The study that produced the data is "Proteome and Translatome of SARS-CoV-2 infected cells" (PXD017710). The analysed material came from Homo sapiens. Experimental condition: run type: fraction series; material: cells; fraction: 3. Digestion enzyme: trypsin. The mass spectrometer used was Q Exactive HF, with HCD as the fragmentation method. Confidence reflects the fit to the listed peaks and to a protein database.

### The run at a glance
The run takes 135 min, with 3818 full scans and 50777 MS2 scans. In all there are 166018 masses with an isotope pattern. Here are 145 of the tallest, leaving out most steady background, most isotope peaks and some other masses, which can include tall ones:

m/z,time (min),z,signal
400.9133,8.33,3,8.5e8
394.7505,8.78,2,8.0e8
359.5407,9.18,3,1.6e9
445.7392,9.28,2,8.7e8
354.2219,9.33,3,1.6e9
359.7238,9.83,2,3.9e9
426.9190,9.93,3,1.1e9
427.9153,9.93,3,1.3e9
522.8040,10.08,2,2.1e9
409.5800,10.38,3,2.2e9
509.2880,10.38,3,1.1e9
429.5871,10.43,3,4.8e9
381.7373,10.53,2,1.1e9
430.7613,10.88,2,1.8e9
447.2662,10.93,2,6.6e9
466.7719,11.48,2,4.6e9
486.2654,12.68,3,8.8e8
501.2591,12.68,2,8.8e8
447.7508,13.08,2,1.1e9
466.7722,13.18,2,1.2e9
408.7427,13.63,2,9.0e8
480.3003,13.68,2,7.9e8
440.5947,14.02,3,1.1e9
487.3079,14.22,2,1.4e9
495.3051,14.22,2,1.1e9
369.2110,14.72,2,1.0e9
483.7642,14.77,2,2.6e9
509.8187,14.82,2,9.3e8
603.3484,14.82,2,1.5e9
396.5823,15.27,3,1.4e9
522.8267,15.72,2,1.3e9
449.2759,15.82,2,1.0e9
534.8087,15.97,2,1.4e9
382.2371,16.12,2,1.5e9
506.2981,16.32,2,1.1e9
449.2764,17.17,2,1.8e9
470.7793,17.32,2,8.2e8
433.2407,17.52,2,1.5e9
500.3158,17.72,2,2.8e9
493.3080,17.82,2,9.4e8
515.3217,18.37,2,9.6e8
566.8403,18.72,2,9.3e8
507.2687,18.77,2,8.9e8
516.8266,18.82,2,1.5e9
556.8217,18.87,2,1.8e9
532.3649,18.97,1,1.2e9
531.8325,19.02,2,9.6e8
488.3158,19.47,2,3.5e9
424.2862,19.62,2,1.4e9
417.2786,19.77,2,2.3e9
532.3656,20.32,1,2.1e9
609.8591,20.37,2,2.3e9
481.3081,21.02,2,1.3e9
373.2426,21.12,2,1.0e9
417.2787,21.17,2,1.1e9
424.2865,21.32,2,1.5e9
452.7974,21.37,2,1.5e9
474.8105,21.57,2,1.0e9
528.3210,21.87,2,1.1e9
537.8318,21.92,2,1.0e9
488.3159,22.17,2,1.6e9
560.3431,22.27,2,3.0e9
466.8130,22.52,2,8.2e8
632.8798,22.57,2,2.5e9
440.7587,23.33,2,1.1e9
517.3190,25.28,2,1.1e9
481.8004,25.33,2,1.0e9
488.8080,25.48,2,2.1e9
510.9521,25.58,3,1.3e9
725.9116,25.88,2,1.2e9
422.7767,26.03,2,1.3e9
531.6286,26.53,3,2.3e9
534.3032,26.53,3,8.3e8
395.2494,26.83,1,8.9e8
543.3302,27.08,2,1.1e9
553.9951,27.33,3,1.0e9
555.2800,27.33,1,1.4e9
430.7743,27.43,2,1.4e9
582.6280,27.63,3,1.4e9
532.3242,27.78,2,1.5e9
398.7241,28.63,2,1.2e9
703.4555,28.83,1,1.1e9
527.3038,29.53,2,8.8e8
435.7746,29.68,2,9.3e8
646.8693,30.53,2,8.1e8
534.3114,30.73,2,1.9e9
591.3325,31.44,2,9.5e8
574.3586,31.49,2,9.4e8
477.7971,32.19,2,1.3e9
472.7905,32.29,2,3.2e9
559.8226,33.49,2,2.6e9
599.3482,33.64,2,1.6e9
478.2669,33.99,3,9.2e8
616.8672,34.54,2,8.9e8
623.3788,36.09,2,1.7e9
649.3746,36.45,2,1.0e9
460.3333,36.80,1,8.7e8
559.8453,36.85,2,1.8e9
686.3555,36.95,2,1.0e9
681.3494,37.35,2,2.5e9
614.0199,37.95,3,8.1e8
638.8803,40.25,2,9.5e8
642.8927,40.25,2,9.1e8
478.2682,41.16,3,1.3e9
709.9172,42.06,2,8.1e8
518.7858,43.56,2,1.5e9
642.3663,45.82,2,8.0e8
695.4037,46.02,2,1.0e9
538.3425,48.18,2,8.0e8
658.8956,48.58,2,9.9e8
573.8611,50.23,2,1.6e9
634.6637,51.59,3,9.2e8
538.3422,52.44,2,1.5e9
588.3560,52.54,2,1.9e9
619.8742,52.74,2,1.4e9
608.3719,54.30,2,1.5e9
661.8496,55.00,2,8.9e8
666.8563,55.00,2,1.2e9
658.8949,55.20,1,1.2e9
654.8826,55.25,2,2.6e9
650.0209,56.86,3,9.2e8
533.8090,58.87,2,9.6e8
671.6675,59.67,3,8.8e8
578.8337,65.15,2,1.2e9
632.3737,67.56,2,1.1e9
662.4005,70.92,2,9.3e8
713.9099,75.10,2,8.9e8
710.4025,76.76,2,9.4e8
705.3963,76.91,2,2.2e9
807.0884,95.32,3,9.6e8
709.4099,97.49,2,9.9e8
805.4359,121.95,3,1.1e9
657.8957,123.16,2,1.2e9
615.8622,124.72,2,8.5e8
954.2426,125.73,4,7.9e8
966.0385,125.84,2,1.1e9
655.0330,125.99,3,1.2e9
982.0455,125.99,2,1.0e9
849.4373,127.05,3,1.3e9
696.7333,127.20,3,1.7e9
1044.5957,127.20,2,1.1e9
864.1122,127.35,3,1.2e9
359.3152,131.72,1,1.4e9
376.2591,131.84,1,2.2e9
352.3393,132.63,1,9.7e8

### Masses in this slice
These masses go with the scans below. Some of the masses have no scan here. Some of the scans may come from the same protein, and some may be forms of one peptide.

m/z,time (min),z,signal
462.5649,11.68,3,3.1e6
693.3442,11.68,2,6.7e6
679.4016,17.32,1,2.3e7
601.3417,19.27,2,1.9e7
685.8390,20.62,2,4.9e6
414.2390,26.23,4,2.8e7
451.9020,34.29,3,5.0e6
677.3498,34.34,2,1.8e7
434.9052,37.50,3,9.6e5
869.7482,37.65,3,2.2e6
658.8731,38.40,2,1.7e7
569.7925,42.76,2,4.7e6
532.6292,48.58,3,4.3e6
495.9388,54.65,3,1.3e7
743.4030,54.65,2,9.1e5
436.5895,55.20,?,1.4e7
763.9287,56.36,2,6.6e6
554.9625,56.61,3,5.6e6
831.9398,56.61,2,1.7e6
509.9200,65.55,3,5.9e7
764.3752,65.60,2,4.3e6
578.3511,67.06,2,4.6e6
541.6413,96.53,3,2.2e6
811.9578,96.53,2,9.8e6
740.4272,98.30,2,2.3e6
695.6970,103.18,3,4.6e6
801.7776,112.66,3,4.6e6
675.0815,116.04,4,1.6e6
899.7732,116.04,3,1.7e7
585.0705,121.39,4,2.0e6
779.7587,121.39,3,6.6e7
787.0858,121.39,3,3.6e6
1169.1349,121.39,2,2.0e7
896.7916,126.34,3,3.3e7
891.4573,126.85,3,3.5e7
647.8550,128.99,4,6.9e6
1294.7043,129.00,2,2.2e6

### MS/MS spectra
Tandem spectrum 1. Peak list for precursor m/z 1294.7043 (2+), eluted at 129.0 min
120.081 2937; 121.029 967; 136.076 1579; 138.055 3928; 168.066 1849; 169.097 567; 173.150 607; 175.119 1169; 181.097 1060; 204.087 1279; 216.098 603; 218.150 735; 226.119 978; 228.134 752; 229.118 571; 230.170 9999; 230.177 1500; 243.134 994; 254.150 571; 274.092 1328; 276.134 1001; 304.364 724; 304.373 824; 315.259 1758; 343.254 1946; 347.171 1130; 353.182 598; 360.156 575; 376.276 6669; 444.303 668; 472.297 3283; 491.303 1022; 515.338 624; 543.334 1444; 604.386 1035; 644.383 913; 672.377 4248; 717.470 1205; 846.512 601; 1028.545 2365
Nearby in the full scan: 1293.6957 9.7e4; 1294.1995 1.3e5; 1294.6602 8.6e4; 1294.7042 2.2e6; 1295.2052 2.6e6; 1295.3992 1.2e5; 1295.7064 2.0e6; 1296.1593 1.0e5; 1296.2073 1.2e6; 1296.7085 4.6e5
Peaks accounted for: y1 +K[TMT6plex] (376.28) | y2 +D (491.30) | y3 +L (604.39) | y4 +L (717.47) | y5 +E (846.51) | b1 +[TMT6plex]-I (343.25) | b2 +E (472.30) | b3 +A (543.33) | b4 +E (672.38) | b7 +LQD (1028.55) | a1 (315.26) | a2 (444.30) | a3 (515.34) | a4 (644.38) | DI internal (229.12) | EL internal (243.13) | cleaved tag (230.17)
Assignment: [TMT6plex]-IEAELQDIC[Carbamidomethyl]NDVLELLDK[TMT6plex]
Est. probability: 99%
From: 14-3-3 protein beta/alpha (YWHAB, P31946)

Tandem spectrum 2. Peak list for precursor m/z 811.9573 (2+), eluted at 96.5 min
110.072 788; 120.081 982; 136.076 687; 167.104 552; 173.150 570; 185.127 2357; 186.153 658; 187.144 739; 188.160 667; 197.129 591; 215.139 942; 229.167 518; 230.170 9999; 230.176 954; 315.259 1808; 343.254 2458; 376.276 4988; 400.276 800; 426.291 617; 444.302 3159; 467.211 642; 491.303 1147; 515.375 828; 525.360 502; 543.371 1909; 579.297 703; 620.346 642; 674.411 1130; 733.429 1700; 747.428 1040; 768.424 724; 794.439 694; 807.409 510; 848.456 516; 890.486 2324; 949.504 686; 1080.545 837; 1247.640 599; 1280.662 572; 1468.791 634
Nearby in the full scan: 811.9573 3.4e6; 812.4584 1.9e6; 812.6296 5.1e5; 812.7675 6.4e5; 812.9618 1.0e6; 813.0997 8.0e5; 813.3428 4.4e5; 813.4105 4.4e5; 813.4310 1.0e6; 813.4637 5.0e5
Peaks accounted for: y1 +K[TMT6plex] (376.28) | y2 +D (491.30) | y3 +E (620.35) | y4 +L (733.43) | y5 +D (848.46) | y6 +T (949.50) | y7 +M (1080.55) | y9 +TV (1280.66) | b1 +[TMT6plex]-L (343.25) | b2 +T (444.30) | b3 +V (543.37) | b4 +M (674.41) | b6 +TD (890.49) | b9 +LED (1247.64) | b2-H2O (426.29) | b3-H2O (525.36) | a1 (315.26) | a3 (515.38) | cleaved tag (230.17)
Assignment: [TMT6plex]-LTVMTDLEDK[TMT6plex]
Est. probability: 99%
From: Vesicular integral-membrane protein VIP36 (LMAN2, Q12907)

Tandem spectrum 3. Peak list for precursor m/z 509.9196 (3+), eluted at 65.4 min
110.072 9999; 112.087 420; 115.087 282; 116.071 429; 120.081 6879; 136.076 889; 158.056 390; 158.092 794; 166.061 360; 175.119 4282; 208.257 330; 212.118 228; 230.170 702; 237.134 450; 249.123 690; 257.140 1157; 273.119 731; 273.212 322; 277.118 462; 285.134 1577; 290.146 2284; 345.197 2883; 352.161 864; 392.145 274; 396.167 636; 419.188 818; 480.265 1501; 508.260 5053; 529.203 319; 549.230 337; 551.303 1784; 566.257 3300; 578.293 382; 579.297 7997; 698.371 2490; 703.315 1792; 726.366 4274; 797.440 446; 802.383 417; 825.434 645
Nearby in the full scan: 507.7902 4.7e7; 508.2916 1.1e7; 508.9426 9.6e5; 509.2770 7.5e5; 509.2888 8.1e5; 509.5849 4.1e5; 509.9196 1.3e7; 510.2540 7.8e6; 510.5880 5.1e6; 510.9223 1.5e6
Peaks accounted for: y1 +R (175.12) | y2 +D (290.15) | y3 +E (419.19) | y4 +F (566.26) | y5 +H (703.32) | y5(2+) (352.16) | y6 +V (802.38) | b1 +[TMT6plex]-D (345.20) | b2 +Y (508.26) | b3 +A (579.30) | b4 +F (726.37) | b5 +V (825.43) | y1-NH3 (158.09) | y2-NH3 (273.12) | y4-NH3 (549.23) | a2 (480.27) | a3 (551.30) | a4 (698.37) | a5 (797.44) | VH internal (237.13) | FE-CO internal (249.12) | HF-CO internal (257.14) | FE internal (277.12) | HF internal (285.13) | FED internal (392.15) | HFED internal (529.20) | H immonium (110.07) | R-NH3 immonium (112.09) | F immonium (120.08) | Y immonium (136.08) | cleaved tag (230.17)
Assignment: [TMT6plex]-DYAFVHFEDR
Est. probability: 99%
From: Heterogeneous nuclear ribonucleoprotein R (HNRNPR, O43390)

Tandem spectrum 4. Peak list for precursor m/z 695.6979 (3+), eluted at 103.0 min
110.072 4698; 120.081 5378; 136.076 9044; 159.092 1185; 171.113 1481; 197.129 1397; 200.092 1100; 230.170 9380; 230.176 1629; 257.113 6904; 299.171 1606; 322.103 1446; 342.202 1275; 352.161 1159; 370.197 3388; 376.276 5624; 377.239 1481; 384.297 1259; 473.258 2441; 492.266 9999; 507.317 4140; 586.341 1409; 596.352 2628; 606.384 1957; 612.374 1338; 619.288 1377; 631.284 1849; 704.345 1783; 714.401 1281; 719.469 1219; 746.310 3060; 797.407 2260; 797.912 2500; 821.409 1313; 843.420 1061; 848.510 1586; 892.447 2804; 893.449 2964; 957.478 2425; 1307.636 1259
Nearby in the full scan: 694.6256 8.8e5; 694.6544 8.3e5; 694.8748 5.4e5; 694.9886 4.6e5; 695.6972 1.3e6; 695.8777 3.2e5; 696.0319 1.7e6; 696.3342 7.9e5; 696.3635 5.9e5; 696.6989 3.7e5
Peaks accounted for: y1 +K[TMT6plex] (376.28) | y2 +M (507.32) | y3 +V (606.38) | y4 +L (719.47) | y5 +E (848.51) | y11(2+) (797.41) | b1 +[TMT6plex]-F (377.24) | b2 +D (492.27) | b4 +PD (704.35) | b8(2+) (619.29) | b5-NH3 (843.42) | ELV internal (342.20) | PDRFD internal (631.28) | PDRFDD internal (746.31) | F immonium (120.08) | cleaved tag (230.17) | y11(2+) 13C (797.91)
Assignment: [TMT6plex]-FDPDRFDDELVMK[TMT6plex]
Est. probability: 99%
From: Cytochrome P450 20A1 (CYP20A1, Q6UW02)

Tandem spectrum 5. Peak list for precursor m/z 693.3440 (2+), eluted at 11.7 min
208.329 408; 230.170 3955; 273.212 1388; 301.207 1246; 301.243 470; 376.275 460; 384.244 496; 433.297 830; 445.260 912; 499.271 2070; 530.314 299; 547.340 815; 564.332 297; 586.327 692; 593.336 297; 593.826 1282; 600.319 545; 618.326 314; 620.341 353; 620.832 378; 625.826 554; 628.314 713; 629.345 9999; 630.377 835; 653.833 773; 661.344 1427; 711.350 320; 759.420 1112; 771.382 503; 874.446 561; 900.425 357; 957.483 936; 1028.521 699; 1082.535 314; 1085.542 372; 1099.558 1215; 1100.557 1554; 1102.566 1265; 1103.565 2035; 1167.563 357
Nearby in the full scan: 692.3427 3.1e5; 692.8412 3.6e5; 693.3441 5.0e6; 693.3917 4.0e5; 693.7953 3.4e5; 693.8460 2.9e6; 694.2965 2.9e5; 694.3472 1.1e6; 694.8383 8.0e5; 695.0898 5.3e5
Peaks accounted for: y1 +K[TMT6plex] (376.28) | y2 +G (433.30) | y3 +N (547.34) | b1 +[TMT6plex]-A (301.21) | y3-NH3 (530.31) | y4-CH4SO (630.38) | y5-CH4SO (759.42) | y6-CH4SO (874.45) | b2-CH4SO (384.24) | b3-CH4SO (499.27) | b4-CH4SO (628.31) | a1 (273.21) | p-CH4SO(2+) (661.34) | cleaved tag (230.17)
Assignment: [TMT6plex]-AM[Oxidation]DEM[Oxidation]NGK[TMT6plex]
Est. probability: 90%
From: Heterogeneous nuclear ribonucleoprotein R (HNRNPR, O43390)

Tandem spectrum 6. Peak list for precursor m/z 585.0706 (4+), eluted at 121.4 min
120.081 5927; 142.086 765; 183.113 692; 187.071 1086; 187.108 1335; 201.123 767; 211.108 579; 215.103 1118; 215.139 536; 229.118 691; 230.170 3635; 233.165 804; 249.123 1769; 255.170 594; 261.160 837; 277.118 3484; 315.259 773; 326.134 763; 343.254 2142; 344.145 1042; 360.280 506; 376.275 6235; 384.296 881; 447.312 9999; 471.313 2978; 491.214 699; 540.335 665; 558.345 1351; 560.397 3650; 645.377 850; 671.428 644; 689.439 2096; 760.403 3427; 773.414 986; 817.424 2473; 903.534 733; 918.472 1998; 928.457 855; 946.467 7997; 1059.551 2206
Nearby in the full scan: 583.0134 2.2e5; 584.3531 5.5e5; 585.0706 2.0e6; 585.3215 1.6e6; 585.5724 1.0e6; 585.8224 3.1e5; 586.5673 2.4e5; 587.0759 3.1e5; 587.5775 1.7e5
Peaks accounted for: y1 +K[TMT6plex] (376.28) | y2 +A (447.31) | y3 +I (560.40) | y4 +E (689.44) | y6 +DV (903.53) | b1 +[TMT6plex]-L (343.25) | b2 +Q (471.31) | b3 +S (558.35) | b4 +S (645.38) | b5 +D (760.40) | b6 +G (817.42) | b7 +E (946.47) | b8 +I (1059.55) | y4-H2O (671.43) | b3-H2O (540.34) | b7-H2O (928.46) | a1 (315.26) | a7 (918.47) | GE internal (187.07) | VD-CO internal (187.11) | EV-CO internal (201.12) | EV-H2O internal (211.11) | VD internal (215.10) | EV internal (229.12) | IF-CO internal (233.17) | FE-CO internal (249.12) | IF internal (261.16) | FE internal (277.12) | EVD-H2O internal (326.13) | EVD internal (344.15) | FEVD internal (491.21) | F immonium (120.08) | cleaved tag (230.17)
Assignment: [TMT6plex]-LQSSDGEIFEVDVEIAK[TMT6plex]
Est. probability: 99%
From: S-phase kinase-associated protein 1 (SKP1, P63208)

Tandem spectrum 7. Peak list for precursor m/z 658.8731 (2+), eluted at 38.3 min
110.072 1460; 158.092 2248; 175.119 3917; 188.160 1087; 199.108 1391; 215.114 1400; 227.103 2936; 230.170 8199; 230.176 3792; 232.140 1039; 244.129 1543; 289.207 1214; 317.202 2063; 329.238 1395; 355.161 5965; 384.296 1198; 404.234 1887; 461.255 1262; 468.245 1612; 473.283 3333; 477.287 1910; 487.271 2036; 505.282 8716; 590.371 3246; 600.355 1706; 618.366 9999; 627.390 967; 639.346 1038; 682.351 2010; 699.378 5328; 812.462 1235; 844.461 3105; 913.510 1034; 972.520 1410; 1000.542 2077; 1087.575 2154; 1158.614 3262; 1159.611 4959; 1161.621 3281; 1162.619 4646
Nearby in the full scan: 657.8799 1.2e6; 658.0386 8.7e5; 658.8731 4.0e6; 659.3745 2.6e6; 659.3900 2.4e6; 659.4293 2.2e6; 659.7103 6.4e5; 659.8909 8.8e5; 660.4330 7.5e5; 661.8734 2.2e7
Peaks accounted for: y1 +R (175.12) | y2 +G (232.14) | y4 +QL (473.28) | y6 +PE (699.38) | y7 +I (812.46) | y8 +T (913.51) | y9 +S (1000.54) | b1 +[TMT6plex]-S (317.20) | b2 +S (404.23) | b3 +T (505.28) | b4 +I (618.37) | b6 +PE (844.46) | b7 +Q (972.52) | y1-NH3 (158.09) | y2-NH3 (215.11) | y6-NH3 (682.35) | b3-H2O (487.27) | b4-H2O (600.36) | a1 (289.21) | a3 (477.29) | a4 (590.37) | PE-CO internal (199.11) | PE internal (227.10) | PEQ internal (355.16) | IPEQ internal (468.25) | cleaved tag (230.17)
Assignment: [TMT6plex]-SSTIPEQLGR
Est. probability: 99%
From: Probable phospholipid-transporting ATPase IIA (ATP9A, O75110)

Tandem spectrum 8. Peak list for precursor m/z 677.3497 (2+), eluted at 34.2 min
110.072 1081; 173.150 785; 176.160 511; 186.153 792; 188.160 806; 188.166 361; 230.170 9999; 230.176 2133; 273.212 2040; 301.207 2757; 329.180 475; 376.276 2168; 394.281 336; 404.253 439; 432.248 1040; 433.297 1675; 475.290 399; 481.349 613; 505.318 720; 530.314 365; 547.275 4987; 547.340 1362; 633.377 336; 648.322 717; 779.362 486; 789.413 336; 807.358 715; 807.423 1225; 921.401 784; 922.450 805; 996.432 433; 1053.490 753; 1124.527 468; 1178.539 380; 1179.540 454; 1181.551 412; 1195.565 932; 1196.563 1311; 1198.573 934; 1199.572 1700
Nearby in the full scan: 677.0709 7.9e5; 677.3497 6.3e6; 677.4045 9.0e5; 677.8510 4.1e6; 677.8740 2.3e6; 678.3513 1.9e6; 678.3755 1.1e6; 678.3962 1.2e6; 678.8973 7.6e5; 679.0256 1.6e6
Compared with scan 5, this peptide measures about 31.99 Da lighter. The peaks in common include scan 5's b1, y1, y2 and y3.
Peaks accounted for: y1 +K[TMT6plex] (376.28) | y2 +G (433.30) | y3 +N (547.34) | y5 +EM (807.42) | y6 +D (922.45) | y7 +M (1053.49) | b1 +[TMT6plex]-A (301.21) | b2 +M (432.25) | b3 +D (547.28) | b5 +EM (807.36) | b6 +N (921.40) | y3-NH3 (530.31) | y5-H2O (789.41) | a1 (273.21) | a2 (404.25) | a5 (779.36) | cleaved tag (230.17)
Assignment: [TMT6plex]-AMDEMNGK[TMT6plex]
Est. probability: 99%
From: Heterogeneous nuclear ribonucleoprotein R (HNRNPR, O43390)

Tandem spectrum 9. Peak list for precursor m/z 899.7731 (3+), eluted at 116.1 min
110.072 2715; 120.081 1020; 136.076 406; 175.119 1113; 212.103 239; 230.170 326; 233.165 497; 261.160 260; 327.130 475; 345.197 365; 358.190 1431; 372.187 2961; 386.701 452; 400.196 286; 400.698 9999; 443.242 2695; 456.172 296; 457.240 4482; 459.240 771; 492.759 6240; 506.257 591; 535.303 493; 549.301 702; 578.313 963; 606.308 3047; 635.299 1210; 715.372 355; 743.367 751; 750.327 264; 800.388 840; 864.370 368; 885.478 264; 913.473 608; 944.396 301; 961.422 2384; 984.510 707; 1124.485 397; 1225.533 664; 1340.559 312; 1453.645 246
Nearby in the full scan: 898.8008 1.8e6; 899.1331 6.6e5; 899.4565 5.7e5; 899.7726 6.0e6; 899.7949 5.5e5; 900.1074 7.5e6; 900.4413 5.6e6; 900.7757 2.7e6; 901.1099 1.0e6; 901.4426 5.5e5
Peaks accounted for: y1 +R (175.12) | y4 +TTE (506.26) | y5 +E (635.30) | y6 +D (750.33) | y7 +N (864.37) | y8 +P (961.42) | y9 +Y (1124.49) | y10 +T (1225.53) | y11 +D (1340.56) | y12 +L (1453.65) | b1 +[TMT6plex]-D (345.20) | b2 +N (459.24) | b3 +F (606.31) | b4 +H (743.37) | b4(2+) (372.19) | b5 +G (800.39) | b5(2+) (400.70) | b6 +L (913.47) | b6(2+) (457.24) | b7 +A (984.51) | b7(2+) (492.76) | b8(2+) +I (549.30) | y8-NH3 (944.40) | a3 (578.31) | a4 (715.37) | a6 (885.48) | PN internal (212.10) | IF-CO internal (233.17) | IF internal (261.16) | PND internal (327.13) | PNDE internal (456.17) | H immonium (110.07) | F immonium (120.08) | Y immonium (136.08) | cleaved tag (230.17)
Assignment: [TMT6plex]-DNFHGLAIFLDTYPNDETTER
Est. probability: 99%
From: Vesicular integral-membrane protein VIP36 (LMAN2, Q12907)

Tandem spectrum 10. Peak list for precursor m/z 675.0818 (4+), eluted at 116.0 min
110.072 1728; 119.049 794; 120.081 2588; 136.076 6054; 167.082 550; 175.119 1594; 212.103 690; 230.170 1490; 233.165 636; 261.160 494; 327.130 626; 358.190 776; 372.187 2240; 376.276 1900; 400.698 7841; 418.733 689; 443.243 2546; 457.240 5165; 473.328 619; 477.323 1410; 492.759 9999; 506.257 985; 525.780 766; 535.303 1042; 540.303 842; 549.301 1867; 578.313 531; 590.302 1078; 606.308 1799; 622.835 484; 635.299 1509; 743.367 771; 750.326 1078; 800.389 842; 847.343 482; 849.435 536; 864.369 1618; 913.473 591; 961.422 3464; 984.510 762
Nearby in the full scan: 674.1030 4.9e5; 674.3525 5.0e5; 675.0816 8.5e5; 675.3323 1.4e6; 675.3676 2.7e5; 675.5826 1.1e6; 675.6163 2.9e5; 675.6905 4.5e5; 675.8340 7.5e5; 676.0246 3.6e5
Same neutral mass as scan 9, at another charge and at about the same time. Recurring here: that scan's b7(2+), b8(2+), y1, y4, y5, y6, y7 and y8.
Peaks accounted for: y1 +R (175.12) | y4 +TTE (506.26) | y5 +E (635.30) | y6 +D (750.33) | y7 +N (864.37) | y8 +P (961.42) | b3 +[TMT6plex]-DNF (606.31) | b4 +H (743.37) | b4(2+) (372.19) | b5 +G (800.39) | b5(2+) (400.70) | b6 +L (913.47) | b6(2+) (457.24) | b7 +A (984.51) | b7(2+) (492.76) | b8(2+) +I (549.30) | b9(2+) +F (622.84) | y7-NH3 (847.34) | a3 (578.31) | PN internal (212.10) | IF-CO internal (233.17) | IF internal (261.16) | PND internal (327.13) | H immonium (110.07) | F immonium (120.08) | Y immonium (136.08) | cleaved tag (230.17)
Assignment: [TMT6plex]-DNFHGLAIFLDTYPNDETTER
Est. probability: 99%
From: Vesicular integral-membrane protein VIP36 (LMAN2, Q12907)

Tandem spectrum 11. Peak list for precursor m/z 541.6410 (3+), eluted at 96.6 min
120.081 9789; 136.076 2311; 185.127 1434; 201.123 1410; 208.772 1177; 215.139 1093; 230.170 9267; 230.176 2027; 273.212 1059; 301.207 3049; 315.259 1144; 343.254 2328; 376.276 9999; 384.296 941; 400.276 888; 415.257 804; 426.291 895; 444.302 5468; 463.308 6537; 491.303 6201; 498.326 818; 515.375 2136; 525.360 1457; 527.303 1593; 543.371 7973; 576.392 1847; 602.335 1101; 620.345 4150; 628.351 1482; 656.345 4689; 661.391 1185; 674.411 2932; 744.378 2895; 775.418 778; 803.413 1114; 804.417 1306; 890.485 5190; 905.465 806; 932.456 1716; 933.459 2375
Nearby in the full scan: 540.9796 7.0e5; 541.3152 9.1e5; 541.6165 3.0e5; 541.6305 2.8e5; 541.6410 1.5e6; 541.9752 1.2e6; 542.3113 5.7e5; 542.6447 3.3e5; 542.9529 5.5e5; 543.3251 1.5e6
Same neutral mass as scan 2, in a different charge state and at about the same time. The peaks in common include scan 2's b1, b2, b3, b4, b6, y1, y2 and y3.
Peaks accounted for: y1 +K[TMT6plex] (376.28) | y2 +D (491.30) | y3 +E (620.35) | b1 +[TMT6plex]-L (343.25) | b2 +T (444.30) | b3 +V (543.37) | b4 +M (674.41) | b6 +TD (890.49) | y3-H2O (602.34) | b2-H2O (426.29) | b3-H2O (525.36) | a1 (315.26) | a3 (515.38) | TV internal (201.12) | cleaved tag (230.17)
Assignment: [TMT6plex]-LTVMTDLEDK[TMT6plex]
Est. probability: 99%
From: Vesicular integral-membrane protein VIP36 (LMAN2, Q12907)

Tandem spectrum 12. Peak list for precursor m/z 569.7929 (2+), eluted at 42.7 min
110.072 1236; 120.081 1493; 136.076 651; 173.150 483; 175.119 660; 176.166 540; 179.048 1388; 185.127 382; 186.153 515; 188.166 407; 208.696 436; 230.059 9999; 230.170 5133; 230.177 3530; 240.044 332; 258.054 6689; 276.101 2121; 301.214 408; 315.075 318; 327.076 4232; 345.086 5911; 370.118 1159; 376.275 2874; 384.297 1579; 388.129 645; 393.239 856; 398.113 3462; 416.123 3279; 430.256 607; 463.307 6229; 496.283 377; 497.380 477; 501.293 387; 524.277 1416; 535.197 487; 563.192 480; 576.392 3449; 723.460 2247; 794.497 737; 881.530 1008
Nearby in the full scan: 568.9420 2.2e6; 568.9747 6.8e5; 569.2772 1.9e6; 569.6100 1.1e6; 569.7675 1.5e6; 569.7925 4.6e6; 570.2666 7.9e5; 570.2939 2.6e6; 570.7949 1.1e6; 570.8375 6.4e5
Peaks accounted for: no ion series assigned
Assignment: not identified

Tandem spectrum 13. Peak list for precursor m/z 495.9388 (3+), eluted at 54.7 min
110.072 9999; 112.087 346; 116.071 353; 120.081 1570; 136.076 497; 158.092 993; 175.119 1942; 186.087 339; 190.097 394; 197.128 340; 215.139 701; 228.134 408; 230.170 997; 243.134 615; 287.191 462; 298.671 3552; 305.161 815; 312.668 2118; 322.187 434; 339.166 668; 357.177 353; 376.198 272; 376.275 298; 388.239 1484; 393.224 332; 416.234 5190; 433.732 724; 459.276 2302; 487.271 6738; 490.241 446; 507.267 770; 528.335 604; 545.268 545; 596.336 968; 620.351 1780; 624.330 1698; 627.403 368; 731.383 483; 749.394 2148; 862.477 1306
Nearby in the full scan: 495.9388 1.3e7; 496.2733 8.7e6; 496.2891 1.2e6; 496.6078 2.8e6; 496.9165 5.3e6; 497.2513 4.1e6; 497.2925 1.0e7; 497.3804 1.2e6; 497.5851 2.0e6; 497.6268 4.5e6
Peaks accounted for: y1 +R (175.12) | y2 +F (322.19) | y3 +A (393.22) | y4 +N (507.27) | y5 +L (620.35) | y6 +E (749.39) | y7 +L (862.48) | b1 +[TMT6plex]-G (287.19) | b2 +E (416.23) | b3 +A (487.27) | b4 +H (624.33) | b4(2+) (312.67) | b6(2+) +LE (433.73) | y1-NH3 (158.09) | y2-NH3 (305.16) | y3-NH3 (376.20) | y4-NH3 (490.24) | y6-H2O (731.38) | a2 (388.24) | a3 (459.28) | a4 (596.34) | NA internal (186.09) | LE-CO internal (215.14) | LN internal (228.13) | LE internal (243.13) | ELN-H2O internal (339.17) | ELN internal (357.18) | H immonium (110.07) | R-NH3 immonium (112.09) | F immonium (120.08) | cleaved tag (230.17)
Assignment: [TMT6plex]-GEAHLELNAFR
Est. probability: 99%
From: Probable phospholipid-transporting ATPase IIA (ATP9A, O75110) (or a close relative)

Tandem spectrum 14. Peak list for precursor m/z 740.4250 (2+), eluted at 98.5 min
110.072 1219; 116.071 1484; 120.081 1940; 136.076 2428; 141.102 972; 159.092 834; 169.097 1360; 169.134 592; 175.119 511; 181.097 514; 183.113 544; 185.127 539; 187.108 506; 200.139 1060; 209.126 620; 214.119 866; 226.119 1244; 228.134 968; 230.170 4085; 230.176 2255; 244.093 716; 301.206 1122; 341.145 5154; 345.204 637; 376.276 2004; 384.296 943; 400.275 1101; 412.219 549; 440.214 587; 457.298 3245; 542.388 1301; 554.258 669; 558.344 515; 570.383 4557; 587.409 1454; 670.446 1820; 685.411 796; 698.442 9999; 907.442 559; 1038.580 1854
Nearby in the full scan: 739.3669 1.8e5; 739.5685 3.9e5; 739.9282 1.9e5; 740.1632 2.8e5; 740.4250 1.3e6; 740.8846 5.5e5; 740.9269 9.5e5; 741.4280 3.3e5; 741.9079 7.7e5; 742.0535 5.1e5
Peaks accounted for: y1 +P (116.07) | b1 +[TMT6plex]-A (301.21) | b2 +V (400.28) | b3 +G (457.30) | b4 +L (570.38) | b5 +Q (698.44) | b9 (1038.58) | a4 (542.39) | a5 (670.45) | PAG internal (226.12) | AGD internal (244.09) | PAGD internal (341.15) | PAGDV internal (440.21) | PAGDVN internal (554.26) | cleaved tag (230.17)
Assignment: [TMT6plex]-AVGLQPAGDVNLP
Est. probability: 99%
From: Outer kinetochore KNL1 complex subunit ZWINT (ZWINT, O95229)

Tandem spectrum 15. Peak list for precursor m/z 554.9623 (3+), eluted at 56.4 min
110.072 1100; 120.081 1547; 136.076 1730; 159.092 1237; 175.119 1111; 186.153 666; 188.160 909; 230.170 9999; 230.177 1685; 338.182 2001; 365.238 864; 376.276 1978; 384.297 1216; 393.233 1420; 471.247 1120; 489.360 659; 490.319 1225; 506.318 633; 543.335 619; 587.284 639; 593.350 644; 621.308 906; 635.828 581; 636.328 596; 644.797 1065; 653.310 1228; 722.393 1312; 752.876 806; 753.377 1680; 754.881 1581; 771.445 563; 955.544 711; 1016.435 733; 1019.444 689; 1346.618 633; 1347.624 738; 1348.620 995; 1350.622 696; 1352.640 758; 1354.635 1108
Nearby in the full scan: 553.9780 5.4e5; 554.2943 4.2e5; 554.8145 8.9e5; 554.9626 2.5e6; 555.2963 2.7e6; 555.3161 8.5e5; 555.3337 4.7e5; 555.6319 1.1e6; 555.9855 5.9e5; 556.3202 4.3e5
Peaks accounted for: y1 +K[TMT6plex] (376.28) | y2 +N (490.32) | y7(2+) (471.25) | y10(2+) +LSE (635.83) | b1 +[TMT6plex]-Y (393.23) | b2 +L (506.32) | b3 +S (593.35) | b4 +E (722.39) | y5-H2O (753.38) | a1 (365.24) | Y immonium (136.08) | cleaved tag (230.17) | y10(2+) 13C (636.33)
Assignment: [TMT6plex]-YLSEVASGDNK[TMT6plex] + a sodium ion in place of a proton (+21.982 Da) (site open)
Est. probability: 90%
From: 14-3-3 protein beta/alpha (YWHAB, P31946)

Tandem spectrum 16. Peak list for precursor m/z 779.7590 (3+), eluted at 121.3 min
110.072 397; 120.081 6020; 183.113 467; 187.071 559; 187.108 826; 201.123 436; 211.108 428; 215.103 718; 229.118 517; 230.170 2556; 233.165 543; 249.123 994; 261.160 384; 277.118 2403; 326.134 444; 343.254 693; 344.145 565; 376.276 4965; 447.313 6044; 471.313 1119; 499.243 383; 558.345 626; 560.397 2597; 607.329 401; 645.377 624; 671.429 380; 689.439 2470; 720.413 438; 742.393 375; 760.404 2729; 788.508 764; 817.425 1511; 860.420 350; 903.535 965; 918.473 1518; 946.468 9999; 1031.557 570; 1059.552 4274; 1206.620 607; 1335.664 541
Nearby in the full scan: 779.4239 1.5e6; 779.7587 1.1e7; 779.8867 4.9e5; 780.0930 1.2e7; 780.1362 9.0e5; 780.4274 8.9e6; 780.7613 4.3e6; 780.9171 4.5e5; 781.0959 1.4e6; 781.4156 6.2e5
Same neutral mass as scan 6, in a different charge state and at about the same time. The peaks in common include that scan's b6, b7, b8, y1, y2, y3, y4 and y6.
Peaks accounted for: y1 +K[TMT6plex] (376.28) | y2 +A (447.31) | y3 +I (560.40) | y4 +E (689.44) | y5 +V (788.51) | y6 +D (903.54) | b1 +[TMT6plex]-L (343.25) | b2 +Q (471.31) | b3 +S (558.35) | b4 +S (645.38) | b5 +D (760.40) | b6 +G (817.43) | b7 +E (946.47) | b8 +I (1059.55) | b9 +F (1206.62) | b10 +E (1335.66) | y4-H2O (671.43) | b5-H2O (742.39) | a7 (918.47) | a8 (1031.56) | GE internal (187.07) | VD-CO internal (187.11) | EV-CO internal (201.12) | EV-H2O internal (211.11) | VD internal (215.10) | EV internal (229.12) | IF-CO internal (233.17) | FE-CO internal (249.12) | IF internal (261.16) | FE internal (277.12) | EVD-H2O internal (326.13) | EVD internal (344.15) | F immonium (120.08) | cleaved tag (230.17)
Assignment: [TMT6plex]-LQSSDGEIFEVDVEIAK[TMT6plex]
Est. probability: 99%
From: S-phase kinase-associated protein 1 (SKP1, P63208)

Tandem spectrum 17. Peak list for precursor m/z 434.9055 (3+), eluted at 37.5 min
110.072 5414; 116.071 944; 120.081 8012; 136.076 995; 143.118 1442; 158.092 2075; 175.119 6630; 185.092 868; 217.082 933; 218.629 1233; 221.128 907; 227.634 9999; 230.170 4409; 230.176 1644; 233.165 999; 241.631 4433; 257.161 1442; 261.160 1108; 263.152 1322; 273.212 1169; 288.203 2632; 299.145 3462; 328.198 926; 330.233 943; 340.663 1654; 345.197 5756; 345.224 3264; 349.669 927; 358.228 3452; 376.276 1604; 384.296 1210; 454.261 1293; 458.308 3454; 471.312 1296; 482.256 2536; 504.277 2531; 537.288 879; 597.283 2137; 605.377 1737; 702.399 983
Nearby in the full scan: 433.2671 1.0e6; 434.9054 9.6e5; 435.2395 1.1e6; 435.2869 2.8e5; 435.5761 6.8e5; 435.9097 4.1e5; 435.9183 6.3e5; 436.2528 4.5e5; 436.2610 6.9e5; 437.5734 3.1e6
Peaks accounted for: y1 +R (175.12) | y3 +AV (345.22) | y4 +L (458.31) | y5 +F (605.38) | b1 +[TMT6plex]-D (345.20) | b2 +H (482.26) | b2(2+) (241.63) | b3 +D (597.28) | b3(2+) (299.15) | b4(2+) +T (349.67) | y1-NH3 (158.09) | y2-NH3 (257.16) | y3-NH3 (328.20) | b4-H2O(2+) (340.66) | a2 (454.26) | DT internal (217.08) | FL-CO internal (233.17) | FL internal (261.16) | H immonium (110.07) | F immonium (120.08) | cleaved tag (230.17)
Assignment: [TMT6plex]-DHDTFLAVR
Est. probability: 99%
From: Vesicular integral-membrane protein VIP36 (LMAN2, Q12907)

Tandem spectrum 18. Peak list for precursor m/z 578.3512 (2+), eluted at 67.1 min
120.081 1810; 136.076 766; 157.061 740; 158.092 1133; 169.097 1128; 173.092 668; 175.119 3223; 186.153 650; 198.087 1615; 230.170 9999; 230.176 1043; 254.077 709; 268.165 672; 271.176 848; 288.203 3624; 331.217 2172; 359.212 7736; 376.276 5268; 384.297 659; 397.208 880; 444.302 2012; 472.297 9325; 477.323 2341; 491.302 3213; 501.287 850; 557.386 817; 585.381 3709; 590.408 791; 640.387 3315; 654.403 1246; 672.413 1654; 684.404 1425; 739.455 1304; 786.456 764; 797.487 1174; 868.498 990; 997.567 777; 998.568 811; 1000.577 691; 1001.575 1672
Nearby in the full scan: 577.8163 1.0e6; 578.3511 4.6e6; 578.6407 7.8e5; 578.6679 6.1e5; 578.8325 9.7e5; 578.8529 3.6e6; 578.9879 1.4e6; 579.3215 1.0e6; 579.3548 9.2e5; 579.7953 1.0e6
Peaks accounted for: y1 +R (175.12) | y2 +L (288.20) | y6 (684.40) | y7 +L (797.49) | b1 +[TMT6plex]-E (359.21) | b2 +L (472.30) | b4 +PA (640.39) | b5 +V (739.46) | b6 +E (868.50) | y1-NH3 (158.09) | y2-NH3 (271.18) | a1 (331.22) | a2 (444.30) | PA internal (169.10) | PAV internal (268.17) | PAVE internal (397.21) | cleaved tag (230.17)
Assignment: [TMT6plex]-ELPAVELR
Est. probability: 99%
From: Ubiquitin carboxyl-terminal hydrolase 3 (USP3, Q9Y6I4)

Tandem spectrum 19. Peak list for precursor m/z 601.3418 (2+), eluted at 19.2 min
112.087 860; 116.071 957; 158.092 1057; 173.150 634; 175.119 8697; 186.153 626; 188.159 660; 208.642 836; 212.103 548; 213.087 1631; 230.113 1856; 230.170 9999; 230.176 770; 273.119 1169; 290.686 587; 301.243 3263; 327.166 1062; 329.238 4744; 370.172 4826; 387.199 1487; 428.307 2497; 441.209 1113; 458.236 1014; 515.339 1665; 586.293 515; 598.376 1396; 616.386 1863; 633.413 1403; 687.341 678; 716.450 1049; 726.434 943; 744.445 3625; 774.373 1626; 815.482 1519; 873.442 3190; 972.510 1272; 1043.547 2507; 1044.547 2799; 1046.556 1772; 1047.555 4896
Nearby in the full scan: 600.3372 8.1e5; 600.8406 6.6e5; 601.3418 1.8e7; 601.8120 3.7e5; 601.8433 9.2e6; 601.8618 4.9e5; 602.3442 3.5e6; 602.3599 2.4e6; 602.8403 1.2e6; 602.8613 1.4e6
Peaks accounted for: y1 +R (175.12) | y3 +PD (387.20) | y4 +A (458.24) | y5 +Q (586.29) | y6 +T (687.34) | y7 +S (774.37) | y8 +V (873.44) | b1 +[TMT6plex]-V (329.24) | b2 +V (428.31) | b3 +S (515.34) | b4 +T (616.39) | b5 +Q (744.45) | b6 +A (815.48) | y1-NH3 (158.09) | y2-NH3 (273.12) | y3-NH3 (370.17) | y4-NH3 (441.21) | b4-H2O (598.38) | b5-H2O (726.43) | a1 (301.24) | a5 (716.45) | TQ-H2O internal (212.10) | PD internal (213.09) | TQ internal (230.11) | R-NH3 immonium (112.09) | cleaved tag (230.17)
Assignment: [TMT6plex]-VVSTQAPDR
Est. probability: 99%
From: GPI-anchor transamidase component GPAA1 (GPAA1, O43292)

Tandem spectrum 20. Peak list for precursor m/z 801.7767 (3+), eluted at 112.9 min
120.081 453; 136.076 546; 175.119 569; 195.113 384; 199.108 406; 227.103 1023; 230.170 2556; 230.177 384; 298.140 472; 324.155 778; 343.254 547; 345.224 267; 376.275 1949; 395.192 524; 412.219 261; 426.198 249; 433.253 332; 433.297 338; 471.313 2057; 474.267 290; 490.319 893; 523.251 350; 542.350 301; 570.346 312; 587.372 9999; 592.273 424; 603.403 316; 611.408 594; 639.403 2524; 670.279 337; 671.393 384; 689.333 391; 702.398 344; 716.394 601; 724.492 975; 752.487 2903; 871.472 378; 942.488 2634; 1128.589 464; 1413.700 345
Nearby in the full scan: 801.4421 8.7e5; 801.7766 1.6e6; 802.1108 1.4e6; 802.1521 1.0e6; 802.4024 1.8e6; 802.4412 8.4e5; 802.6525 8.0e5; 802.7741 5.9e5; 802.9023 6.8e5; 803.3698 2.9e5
Peaks accounted for: y1 +R (175.12) | y3 +VA (345.22) | y4 +E (474.27) | y6 +LE (716.39) | y8 +PE (942.49) | y10 +SV (1128.59) | b1 +[TMT6plex]-L (343.25) | b2 +Q (471.31) | b4 +PA (639.40) | b5 +L (752.49) | a4 (611.41) | a5 (724.49) | PEA internal (298.14) | PPE internal (324.16) | PPEA internal (395.19) | QSVP internal (412.22) | PEAQ internal (426.20) | PPEAQ internal (523.25) | cleaved tag (230.17)
Assignment: [TMT6plex]-LQPALPPEAQSVPELEEVAR selected as M+1
Est. probability: 90%
From: RelA-associated inhibitor (PPP1R13L, Q8WUF5)

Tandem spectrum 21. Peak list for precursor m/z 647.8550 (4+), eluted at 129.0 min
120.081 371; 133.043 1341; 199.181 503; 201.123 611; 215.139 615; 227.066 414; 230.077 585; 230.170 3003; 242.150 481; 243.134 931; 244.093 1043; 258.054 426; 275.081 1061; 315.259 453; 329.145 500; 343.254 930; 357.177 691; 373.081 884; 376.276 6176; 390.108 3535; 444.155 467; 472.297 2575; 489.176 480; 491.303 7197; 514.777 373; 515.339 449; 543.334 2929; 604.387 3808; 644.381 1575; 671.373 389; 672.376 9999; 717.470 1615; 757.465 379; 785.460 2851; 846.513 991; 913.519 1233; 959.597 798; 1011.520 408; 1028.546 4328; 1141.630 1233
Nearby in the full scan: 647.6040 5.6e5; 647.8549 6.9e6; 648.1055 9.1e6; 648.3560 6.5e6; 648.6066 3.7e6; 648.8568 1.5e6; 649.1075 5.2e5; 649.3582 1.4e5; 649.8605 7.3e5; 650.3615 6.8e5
The same neutral mass as scan 1, at another charge and at about the same time. Recurring here: that scan's b3, b4, b7, y1, y2, y3, y4 and y5.
Peaks accounted for: y1 +K[TMT6plex] (376.28) | y2 +D (491.30) | y3 +L (604.39) | y4 +L (717.47) | y5 +E (846.51) | y6 +L (959.60) | b1 +[TMT6plex]-I (343.25) | b2 +E (472.30) | b3 +A (543.33) | b4 +E (672.38) | b5 +L (785.46) | b6 +Q (913.52) | b7 +D (1028.55) | b8 +I (1141.63) | b7-NH3 (1011.52) | a1 (315.26) | a3 (515.34) | a4 (644.38) | a5 (757.47) | EL-CO internal (215.14) | ND internal (230.08) | LQ internal (242.15) | EL internal (243.13) | QD internal (244.09) | C[Carbamidomethyl]N internal (275.08) | NDV internal (329.15) | LQD internal (357.18) | C[Carbamidomethyl]ND internal (390.11) | C[Carbamidomethyl]NDV internal (489.18) | C(cam) immonium (133.04) | cleaved tag (230.17)
Assignment: [TMT6plex]-IEAELQDIC[Carbamidomethyl]NDVLELLDK[TMT6plex]
Est. probability: 99%
From: 14-3-3 protein beta/alpha (YWHAB, P31946)

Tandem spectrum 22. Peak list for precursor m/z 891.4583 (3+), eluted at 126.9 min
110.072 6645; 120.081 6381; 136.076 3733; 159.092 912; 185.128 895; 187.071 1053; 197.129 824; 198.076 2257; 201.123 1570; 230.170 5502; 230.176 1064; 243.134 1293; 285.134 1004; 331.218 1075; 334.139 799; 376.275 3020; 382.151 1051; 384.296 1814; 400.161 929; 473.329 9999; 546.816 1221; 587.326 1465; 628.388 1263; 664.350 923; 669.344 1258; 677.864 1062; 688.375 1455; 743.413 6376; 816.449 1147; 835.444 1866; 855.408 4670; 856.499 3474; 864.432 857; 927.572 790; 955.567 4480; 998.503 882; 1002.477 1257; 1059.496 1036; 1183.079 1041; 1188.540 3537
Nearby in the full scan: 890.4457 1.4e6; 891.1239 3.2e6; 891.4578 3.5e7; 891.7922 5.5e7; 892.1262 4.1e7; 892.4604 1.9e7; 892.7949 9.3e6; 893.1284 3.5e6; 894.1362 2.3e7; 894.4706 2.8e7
Peaks accounted for: y1 +K[TMT6plex] (376.28) | y2 +P (473.33) | y5 +PMD (816.45) | b3 +[TMT6plex]-EYF (669.34) | b5 +GE (855.41) | b6 +F (1002.48) | b7 +G (1059.50) | b8 +E (1188.54) | y10-NH3(2+) (677.86) | a1 (331.22) | AI internal (185.13) | GE internal (187.07) | EI internal (243.13) | FGE internal (334.14) | F immonium (120.08) | Y immonium (136.08) | cleaved tag (230.17)
Assignment: [TMT6plex]-EYFGEFGEIEAIELPMDPK[TMT6plex]
Est. probability: 90%
From: Heterogeneous nuclear ribonucleoprotein A/B (HNRNPAB, Q99729)

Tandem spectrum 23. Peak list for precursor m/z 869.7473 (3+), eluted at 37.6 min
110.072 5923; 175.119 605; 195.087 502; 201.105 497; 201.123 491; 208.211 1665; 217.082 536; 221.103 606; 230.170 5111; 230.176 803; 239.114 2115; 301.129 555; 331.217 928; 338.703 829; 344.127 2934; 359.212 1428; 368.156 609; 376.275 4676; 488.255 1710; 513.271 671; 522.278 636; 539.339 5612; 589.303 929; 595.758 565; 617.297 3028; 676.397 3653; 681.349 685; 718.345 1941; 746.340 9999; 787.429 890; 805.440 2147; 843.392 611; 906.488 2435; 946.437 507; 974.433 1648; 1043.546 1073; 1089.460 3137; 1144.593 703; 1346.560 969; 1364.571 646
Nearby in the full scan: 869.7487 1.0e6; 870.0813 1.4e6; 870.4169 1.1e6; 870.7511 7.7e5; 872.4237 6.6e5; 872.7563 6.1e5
Peaks accounted for: y1 +K[TMT6plex] (376.28) | y2 +Y (539.34) | y3 +H (676.40) | y3(2+) (338.70) | y4 +E (805.44) | y5 +T (906.49) | y6 +H (1043.55) | y6(2+) (522.28) | y7 +T (1144.59) | b1 +[TMT6plex]-E (359.21) | b2 +E (488.26) | b3 +E (617.30) | b4 +E (746.34) | b5 +P (843.39) | b6 +M (974.43) | b7 +D (1089.46) | b10 +TSS (1364.57) | y4-H2O (787.43) | y6-H2O(2+) (513.27) | b10-H2O (1346.56) | a1 (331.22) | a3 (589.30) | a4 (718.35) | a6 (946.44) | VT internal (201.12) | DT internal (217.08) | TH-H2O internal (221.10) | TH internal (239.11) | HY internal (301.13) | PMD internal (344.13) | HTE internal (368.16) | H immonium (110.07) | cleaved tag (230.17)
Assignment: [TMT6plex]-EEEEPMDTSSVTHTEHYK[TMT6plex]
Est. probability: 99%
From: Heterogeneous nuclear ribonucleoprotein R (HNRNPR, O43390)

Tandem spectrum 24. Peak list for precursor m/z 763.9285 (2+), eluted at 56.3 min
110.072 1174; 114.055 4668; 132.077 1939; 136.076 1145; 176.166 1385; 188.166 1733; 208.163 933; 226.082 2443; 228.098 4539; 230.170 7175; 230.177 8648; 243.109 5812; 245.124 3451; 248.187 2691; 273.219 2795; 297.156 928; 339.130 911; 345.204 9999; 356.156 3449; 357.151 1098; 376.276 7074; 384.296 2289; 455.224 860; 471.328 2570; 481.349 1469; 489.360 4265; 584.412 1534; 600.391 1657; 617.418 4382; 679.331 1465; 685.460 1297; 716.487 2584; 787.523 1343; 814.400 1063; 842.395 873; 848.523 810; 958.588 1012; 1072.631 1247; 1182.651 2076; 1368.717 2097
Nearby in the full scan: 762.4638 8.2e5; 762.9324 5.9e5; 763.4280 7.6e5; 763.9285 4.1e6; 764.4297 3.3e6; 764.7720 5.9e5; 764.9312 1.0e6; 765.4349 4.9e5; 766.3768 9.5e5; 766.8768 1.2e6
Peaks accounted for: y1 +K[TMT6plex] (376.28) | y2 +L (489.36) | y3 +Q (617.42) | y4 +V (716.49) | y5 +A (787.52) | y7 +GN (958.59) | y8 +N (1072.63) | b1 +[Acetyl]-A (114.06) | b2 +N (228.10) | b3 +Q (356.16) | b4 +V (455.22) | y3-NH3 (600.39) | b3-NH3 (339.13) | GNA internal (243.11) | NGNA internal (357.15) | cleaved tag (230.17)
Assignment: [Acetyl]-ANQVNGNAVQLK[TMT6plex]
Est. probability: 99%
From: Heterogeneous nuclear ribonucleoprotein R (HNRNPR, O43390)

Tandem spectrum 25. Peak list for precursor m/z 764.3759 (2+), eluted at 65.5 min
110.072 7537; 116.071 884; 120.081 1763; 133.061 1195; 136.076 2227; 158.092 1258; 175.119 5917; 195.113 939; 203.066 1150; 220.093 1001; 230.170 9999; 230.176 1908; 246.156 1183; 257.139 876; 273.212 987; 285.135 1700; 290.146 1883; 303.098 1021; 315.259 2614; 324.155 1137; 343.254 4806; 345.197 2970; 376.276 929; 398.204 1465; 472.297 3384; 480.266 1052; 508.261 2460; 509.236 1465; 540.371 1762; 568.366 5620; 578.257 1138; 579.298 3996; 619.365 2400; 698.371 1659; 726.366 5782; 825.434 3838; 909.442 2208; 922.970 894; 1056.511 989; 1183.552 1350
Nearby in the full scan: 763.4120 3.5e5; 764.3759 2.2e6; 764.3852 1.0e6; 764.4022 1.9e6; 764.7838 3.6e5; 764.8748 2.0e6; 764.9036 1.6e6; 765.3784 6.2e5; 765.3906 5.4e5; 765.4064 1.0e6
Same neutral mass as scan 3, at another charge and at about the same time. Shared peaks include scan 3's b1, b2, b3, b4, b5, y1 and y2.
Peaks accounted for: y1 +R (175.12) | y2 +D (290.15) | y9 (1183.55) | b1 +[TMT6plex]-D (345.20) | b2 +Y (508.26) | b3 +A (579.30) | b4 +F (726.37) | b5 +V (825.43) | y1-NH3 (158.09) | a2 (480.27) | a4 (698.37) | HF-CO internal (257.14) | HF internal (285.14) | H immonium (110.07) | F immonium (120.08) | Y immonium (136.08) | cleaved tag (230.17)
Assignment: [TMT6plex]-DYAFVHFEDR
Est. probability: 99%
From: Heterogeneous nuclear ribonucleoprotein R (HNRNPR, O43390)

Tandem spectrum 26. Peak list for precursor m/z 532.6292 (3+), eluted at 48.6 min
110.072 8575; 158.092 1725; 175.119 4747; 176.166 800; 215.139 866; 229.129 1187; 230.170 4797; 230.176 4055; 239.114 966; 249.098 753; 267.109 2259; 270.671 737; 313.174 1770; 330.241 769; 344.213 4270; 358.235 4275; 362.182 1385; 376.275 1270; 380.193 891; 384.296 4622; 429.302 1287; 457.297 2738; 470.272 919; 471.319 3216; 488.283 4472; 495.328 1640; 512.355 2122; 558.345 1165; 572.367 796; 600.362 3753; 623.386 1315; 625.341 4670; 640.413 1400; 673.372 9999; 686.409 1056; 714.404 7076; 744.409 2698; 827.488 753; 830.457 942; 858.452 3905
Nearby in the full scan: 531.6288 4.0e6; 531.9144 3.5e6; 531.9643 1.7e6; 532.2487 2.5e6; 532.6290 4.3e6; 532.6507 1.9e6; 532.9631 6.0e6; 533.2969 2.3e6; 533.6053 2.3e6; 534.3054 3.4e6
Peaks accounted for: y1 +R (175.12) | y4 +ELA (488.28) | y5 +H (625.34) | y5(2+) (313.17) | b1 +[TMT6plex]-N (344.21) | b2 +L (457.30) | b3 +T (558.35) | b4 +D (673.37) | b5 +A (744.41) | b6 +N (858.45) | y1-NH3 (158.09) | y2-NH3 (229.13) | y4-H2O (470.27) | a2 (429.30) | a6 (830.46) | LT internal (215.14) | HE-CO internal (239.11) | HE-H2O internal (249.10) | HE internal (267.11) | IHE-H2O internal (362.18) | IHE internal (380.19) | H immonium (110.07) | cleaved tag (230.17)
Assignment: [TMT6plex]-NLTDANIHELAR
Est. probability: 99%
From: Vacuolar protein sorting-associated protein 4A (VPS4A, Q9UN37)

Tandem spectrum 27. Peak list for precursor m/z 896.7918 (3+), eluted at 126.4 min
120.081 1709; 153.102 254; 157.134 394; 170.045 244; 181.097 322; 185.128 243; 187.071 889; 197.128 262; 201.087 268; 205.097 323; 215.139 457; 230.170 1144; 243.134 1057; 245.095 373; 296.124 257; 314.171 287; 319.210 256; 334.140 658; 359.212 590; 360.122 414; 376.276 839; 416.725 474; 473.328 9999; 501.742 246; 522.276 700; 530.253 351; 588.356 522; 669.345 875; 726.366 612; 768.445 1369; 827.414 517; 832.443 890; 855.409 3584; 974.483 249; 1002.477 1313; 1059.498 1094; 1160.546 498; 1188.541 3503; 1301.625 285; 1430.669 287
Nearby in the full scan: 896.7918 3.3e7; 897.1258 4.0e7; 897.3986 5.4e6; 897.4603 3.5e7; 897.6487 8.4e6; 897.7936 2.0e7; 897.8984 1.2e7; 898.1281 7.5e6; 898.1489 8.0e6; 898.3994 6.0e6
Against scan 22, the neutral mass is about 16.00 Da heavier. The peaks in common include scan 22's b3, b5, b6, b7, b8, y1 and y2. Moved by the same mass: scan 22's y5 to 832.44.
Peaks accounted for: y1 +K[TMT6plex] (376.28) | y2 +P (473.33) | y3 +D (588.36) | y5 +PM[Oxidation] (832.44) | y5(2+) (416.73) | b1 +[TMT6plex]-E (359.21) | b2 +Y (522.28) | b3 +F (669.35) | b4 +G (726.37) | b5 +E (855.41) | b6 +F (1002.48) | b7 +G (1059.50) | b8 +E (1188.54) | b9 +I (1301.63) | b10 +E (1430.67) | y5-CH4SO (768.45) | a5 (827.41) | a6 (974.48) | a8 (1160.55) | AI-CO internal (157.13) | AI internal (185.13) | GE internal (187.07) | EA internal (201.09) | FG internal (205.10) | EI-CO internal (215.14) | EI internal (243.13) | PM[Oxidation] internal (245.10) | IEA internal (314.17) | FGE internal (334.14) | PM[Oxidation]D internal (360.12) | F immonium (120.08) | cleaved tag (230.17)
Assignment: [TMT6plex]-EYFGEFGEIEAIELPM[Oxidation]DPK[TMT6plex]
Est. probability: 99%
From: Heterogeneous nuclear ribonucleoprotein A/B (HNRNPAB, Q99729)

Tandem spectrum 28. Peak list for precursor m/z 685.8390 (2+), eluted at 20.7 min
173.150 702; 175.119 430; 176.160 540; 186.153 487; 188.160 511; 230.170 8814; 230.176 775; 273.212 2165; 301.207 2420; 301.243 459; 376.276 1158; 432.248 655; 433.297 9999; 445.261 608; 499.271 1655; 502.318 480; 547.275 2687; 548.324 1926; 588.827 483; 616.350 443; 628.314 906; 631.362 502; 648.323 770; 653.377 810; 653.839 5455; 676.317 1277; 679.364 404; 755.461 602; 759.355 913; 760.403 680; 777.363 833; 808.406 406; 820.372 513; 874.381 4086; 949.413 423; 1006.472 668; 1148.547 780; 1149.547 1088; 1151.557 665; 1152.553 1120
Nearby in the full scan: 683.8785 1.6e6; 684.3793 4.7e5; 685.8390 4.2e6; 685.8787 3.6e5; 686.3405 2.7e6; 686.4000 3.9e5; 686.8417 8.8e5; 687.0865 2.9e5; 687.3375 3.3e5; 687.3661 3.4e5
Compared with scan 5, the neutral mass is about 15.01 Da lighter. Shared peaks include that scan's b1, y1 and y2.
Peaks accounted for: y1 +K[TMT6plex] (376.28) | y2 +G (433.30) | y3 +N[Deamidated] (548.32) | b1 +[TMT6plex]-A (301.21) | b2 +M (432.25) | b3 +D (547.28) | b4 +E (676.32) | y4-CH4SO (631.36) | y5-CH4SO (760.40) | y7-CH4SO (1006.47) | b5-CH4SO (759.36) | b6-CH4SO (874.38) | a1 (273.21) | a4 (648.32) | p-CH4SO(2+) (653.84) | cleaved tag (230.17)
Assignment: [TMT6plex]-AMDEM[Oxidation]N[Deamidated]GK[TMT6plex]
Est. probability: 99%
From: Heterogeneous nuclear ribonucleoprotein R (HNRNPR, O43390)

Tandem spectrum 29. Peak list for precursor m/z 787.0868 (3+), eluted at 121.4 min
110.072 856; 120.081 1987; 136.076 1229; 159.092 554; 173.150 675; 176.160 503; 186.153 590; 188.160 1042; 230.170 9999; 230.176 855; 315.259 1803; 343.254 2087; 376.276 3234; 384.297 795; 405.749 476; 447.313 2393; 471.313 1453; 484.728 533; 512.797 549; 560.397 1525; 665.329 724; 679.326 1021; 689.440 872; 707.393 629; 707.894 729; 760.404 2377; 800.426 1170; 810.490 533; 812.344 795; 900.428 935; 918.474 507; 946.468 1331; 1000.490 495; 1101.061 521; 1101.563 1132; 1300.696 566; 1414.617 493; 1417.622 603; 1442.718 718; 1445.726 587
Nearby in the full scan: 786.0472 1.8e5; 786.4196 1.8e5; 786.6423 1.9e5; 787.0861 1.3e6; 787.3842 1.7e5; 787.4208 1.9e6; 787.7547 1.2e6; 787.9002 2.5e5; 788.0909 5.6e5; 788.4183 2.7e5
Peaks accounted for: no ion series assigned
Assignment: no reliable match

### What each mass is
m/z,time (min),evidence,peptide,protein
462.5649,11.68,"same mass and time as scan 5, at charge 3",[TMT6plex]-AM[Oxidation]DEM[Oxidation]NGK[TMT6plex],HNRNPR
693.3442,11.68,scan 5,[TMT6plex]-AM[Oxidation]DEM[Oxidation]NGK[TMT6plex],HNRNPR
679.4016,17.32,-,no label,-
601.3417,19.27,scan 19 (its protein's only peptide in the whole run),[TMT6plex]-VVSTQAPDR,GPAA1 (rests on one peptide)
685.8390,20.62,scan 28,[TMT6plex]-AMDEM[Oxidation]N[Deamidated]GK[TMT6plex],HNRNPR
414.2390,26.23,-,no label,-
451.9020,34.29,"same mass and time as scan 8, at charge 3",[TMT6plex]-AMDEMNGK[TMT6plex],HNRNPR
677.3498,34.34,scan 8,[TMT6plex]-AMDEMNGK[TMT6plex],HNRNPR
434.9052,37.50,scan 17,[TMT6plex]-DHDTFLAVR,LMAN2
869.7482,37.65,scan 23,[TMT6plex]-EEEEPMDTSSVTHTEHYK[TMT6plex],HNRNPR
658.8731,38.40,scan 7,[TMT6plex]-SSTIPEQLGR,ATP9A
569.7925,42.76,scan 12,no label,-
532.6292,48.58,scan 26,[TMT6plex]-NLTDANIHELAR,VPS4A
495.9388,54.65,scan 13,[TMT6plex]-GEAHLELNAFR,ATP9A (or a close relative)
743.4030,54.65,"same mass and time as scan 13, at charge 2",[TMT6plex]-GEAHLELNAFR,ATP9A (or a close relative)
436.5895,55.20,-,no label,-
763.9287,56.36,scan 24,[Acetyl]-ANQVNGNAVQLK[TMT6plex],HNRNPR
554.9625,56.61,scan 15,"[TMT6plex]-YLSEVASGDNK[TMT6plex], carrying a sodium ion in place of a proton (+21.982 Da) at an undetermined site",YWHAB
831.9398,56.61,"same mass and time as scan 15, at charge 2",[TMT6plex]-YLSEVASGDNK[TMT6plex] + a sodium ion in place of a proton (+21.982 Da) (site open),YWHAB
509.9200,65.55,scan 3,[TMT6plex]-DYAFVHFEDR,HNRNPR
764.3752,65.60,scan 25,[TMT6plex]-DYAFVHFEDR,HNRNPR
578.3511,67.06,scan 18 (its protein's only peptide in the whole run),[TMT6plex]-ELPAVELR,USP3 (rests on one peptide)
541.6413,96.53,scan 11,[TMT6plex]-LTVMTDLEDK[TMT6plex],LMAN2
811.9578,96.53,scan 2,[TMT6plex]-LTVMTDLEDK[TMT6plex],LMAN2
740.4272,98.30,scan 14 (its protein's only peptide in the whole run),[TMT6plex]-AVGLQPAGDVNLP,ZWINT (rests on one peptide)
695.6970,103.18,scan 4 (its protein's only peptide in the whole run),[TMT6plex]-FDPDRFDDELVMK[TMT6plex],CYP20A1 (rests on one peptide)
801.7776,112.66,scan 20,[TMT6plex]-LQPALPPEAQSVPELEEVAR selected as M+1,PPP1R13L
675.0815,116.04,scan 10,[TMT6plex]-DNFHGLAIFLDTYPNDETTER,LMAN2
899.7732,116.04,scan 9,[TMT6plex]-DNFHGLAIFLDTYPNDETTER,LMAN2
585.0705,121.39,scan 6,[TMT6plex]-LQSSDGEIFEVDVEIAK[TMT6plex],SKP1
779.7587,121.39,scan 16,[TMT6plex]-LQSSDGEIFEVDVEIAK[TMT6plex],SKP1
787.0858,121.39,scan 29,no label,-
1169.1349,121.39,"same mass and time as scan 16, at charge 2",[TMT6plex]-LQSSDGEIFEVDVEIAK[TMT6plex],SKP1
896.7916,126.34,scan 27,[TMT6plex]-EYFGEFGEIEAIELPM[Oxidation]DPK[TMT6plex],HNRNPAB
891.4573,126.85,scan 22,[TMT6plex]-EYFGEFGEIEAIELPMDPK[TMT6plex],HNRNPAB
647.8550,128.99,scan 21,[TMT6plex]-IEAELQDIC[Carbamidomethyl]NDVLELLDK[TMT6plex],YWHAB
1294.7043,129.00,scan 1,[TMT6plex]-IEAELQDIC[Carbamidomethyl]NDVLELLDK[TMT6plex],YWHAB

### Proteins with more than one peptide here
- Scans 1, 15 and 21: 2 peptides of 14-3-3 protein beta/alpha (YWHAB, P31946). These scans cover residues 88-105 and 130-140 of its 246 residues.
- Scans 2, 9, 10, 11 and 17: 3 peptides of Vesicular integral-membrane protein VIP36 (LMAN2, Q12907). These scans cover residues 152-172, 210-218 and 224-233 of its 356 residues.
- Scans 3, 5, 8, 23, 24, 25 and 28: 4 peptides of Heterogeneous nuclear ribonucleoprotein R (HNRNPR, O43390). These scans cover residues 2-31, 375-384 and 390-397 of its 633 residues.
- Scans 7 and 13: 2 peptides of Probable phospholipid-transporting ATPase IIA (ATP9A, O75110). These scans cover residues 375-384 and 710-720 of its 1047 residues. 1 of the peptides could also come from a close relative.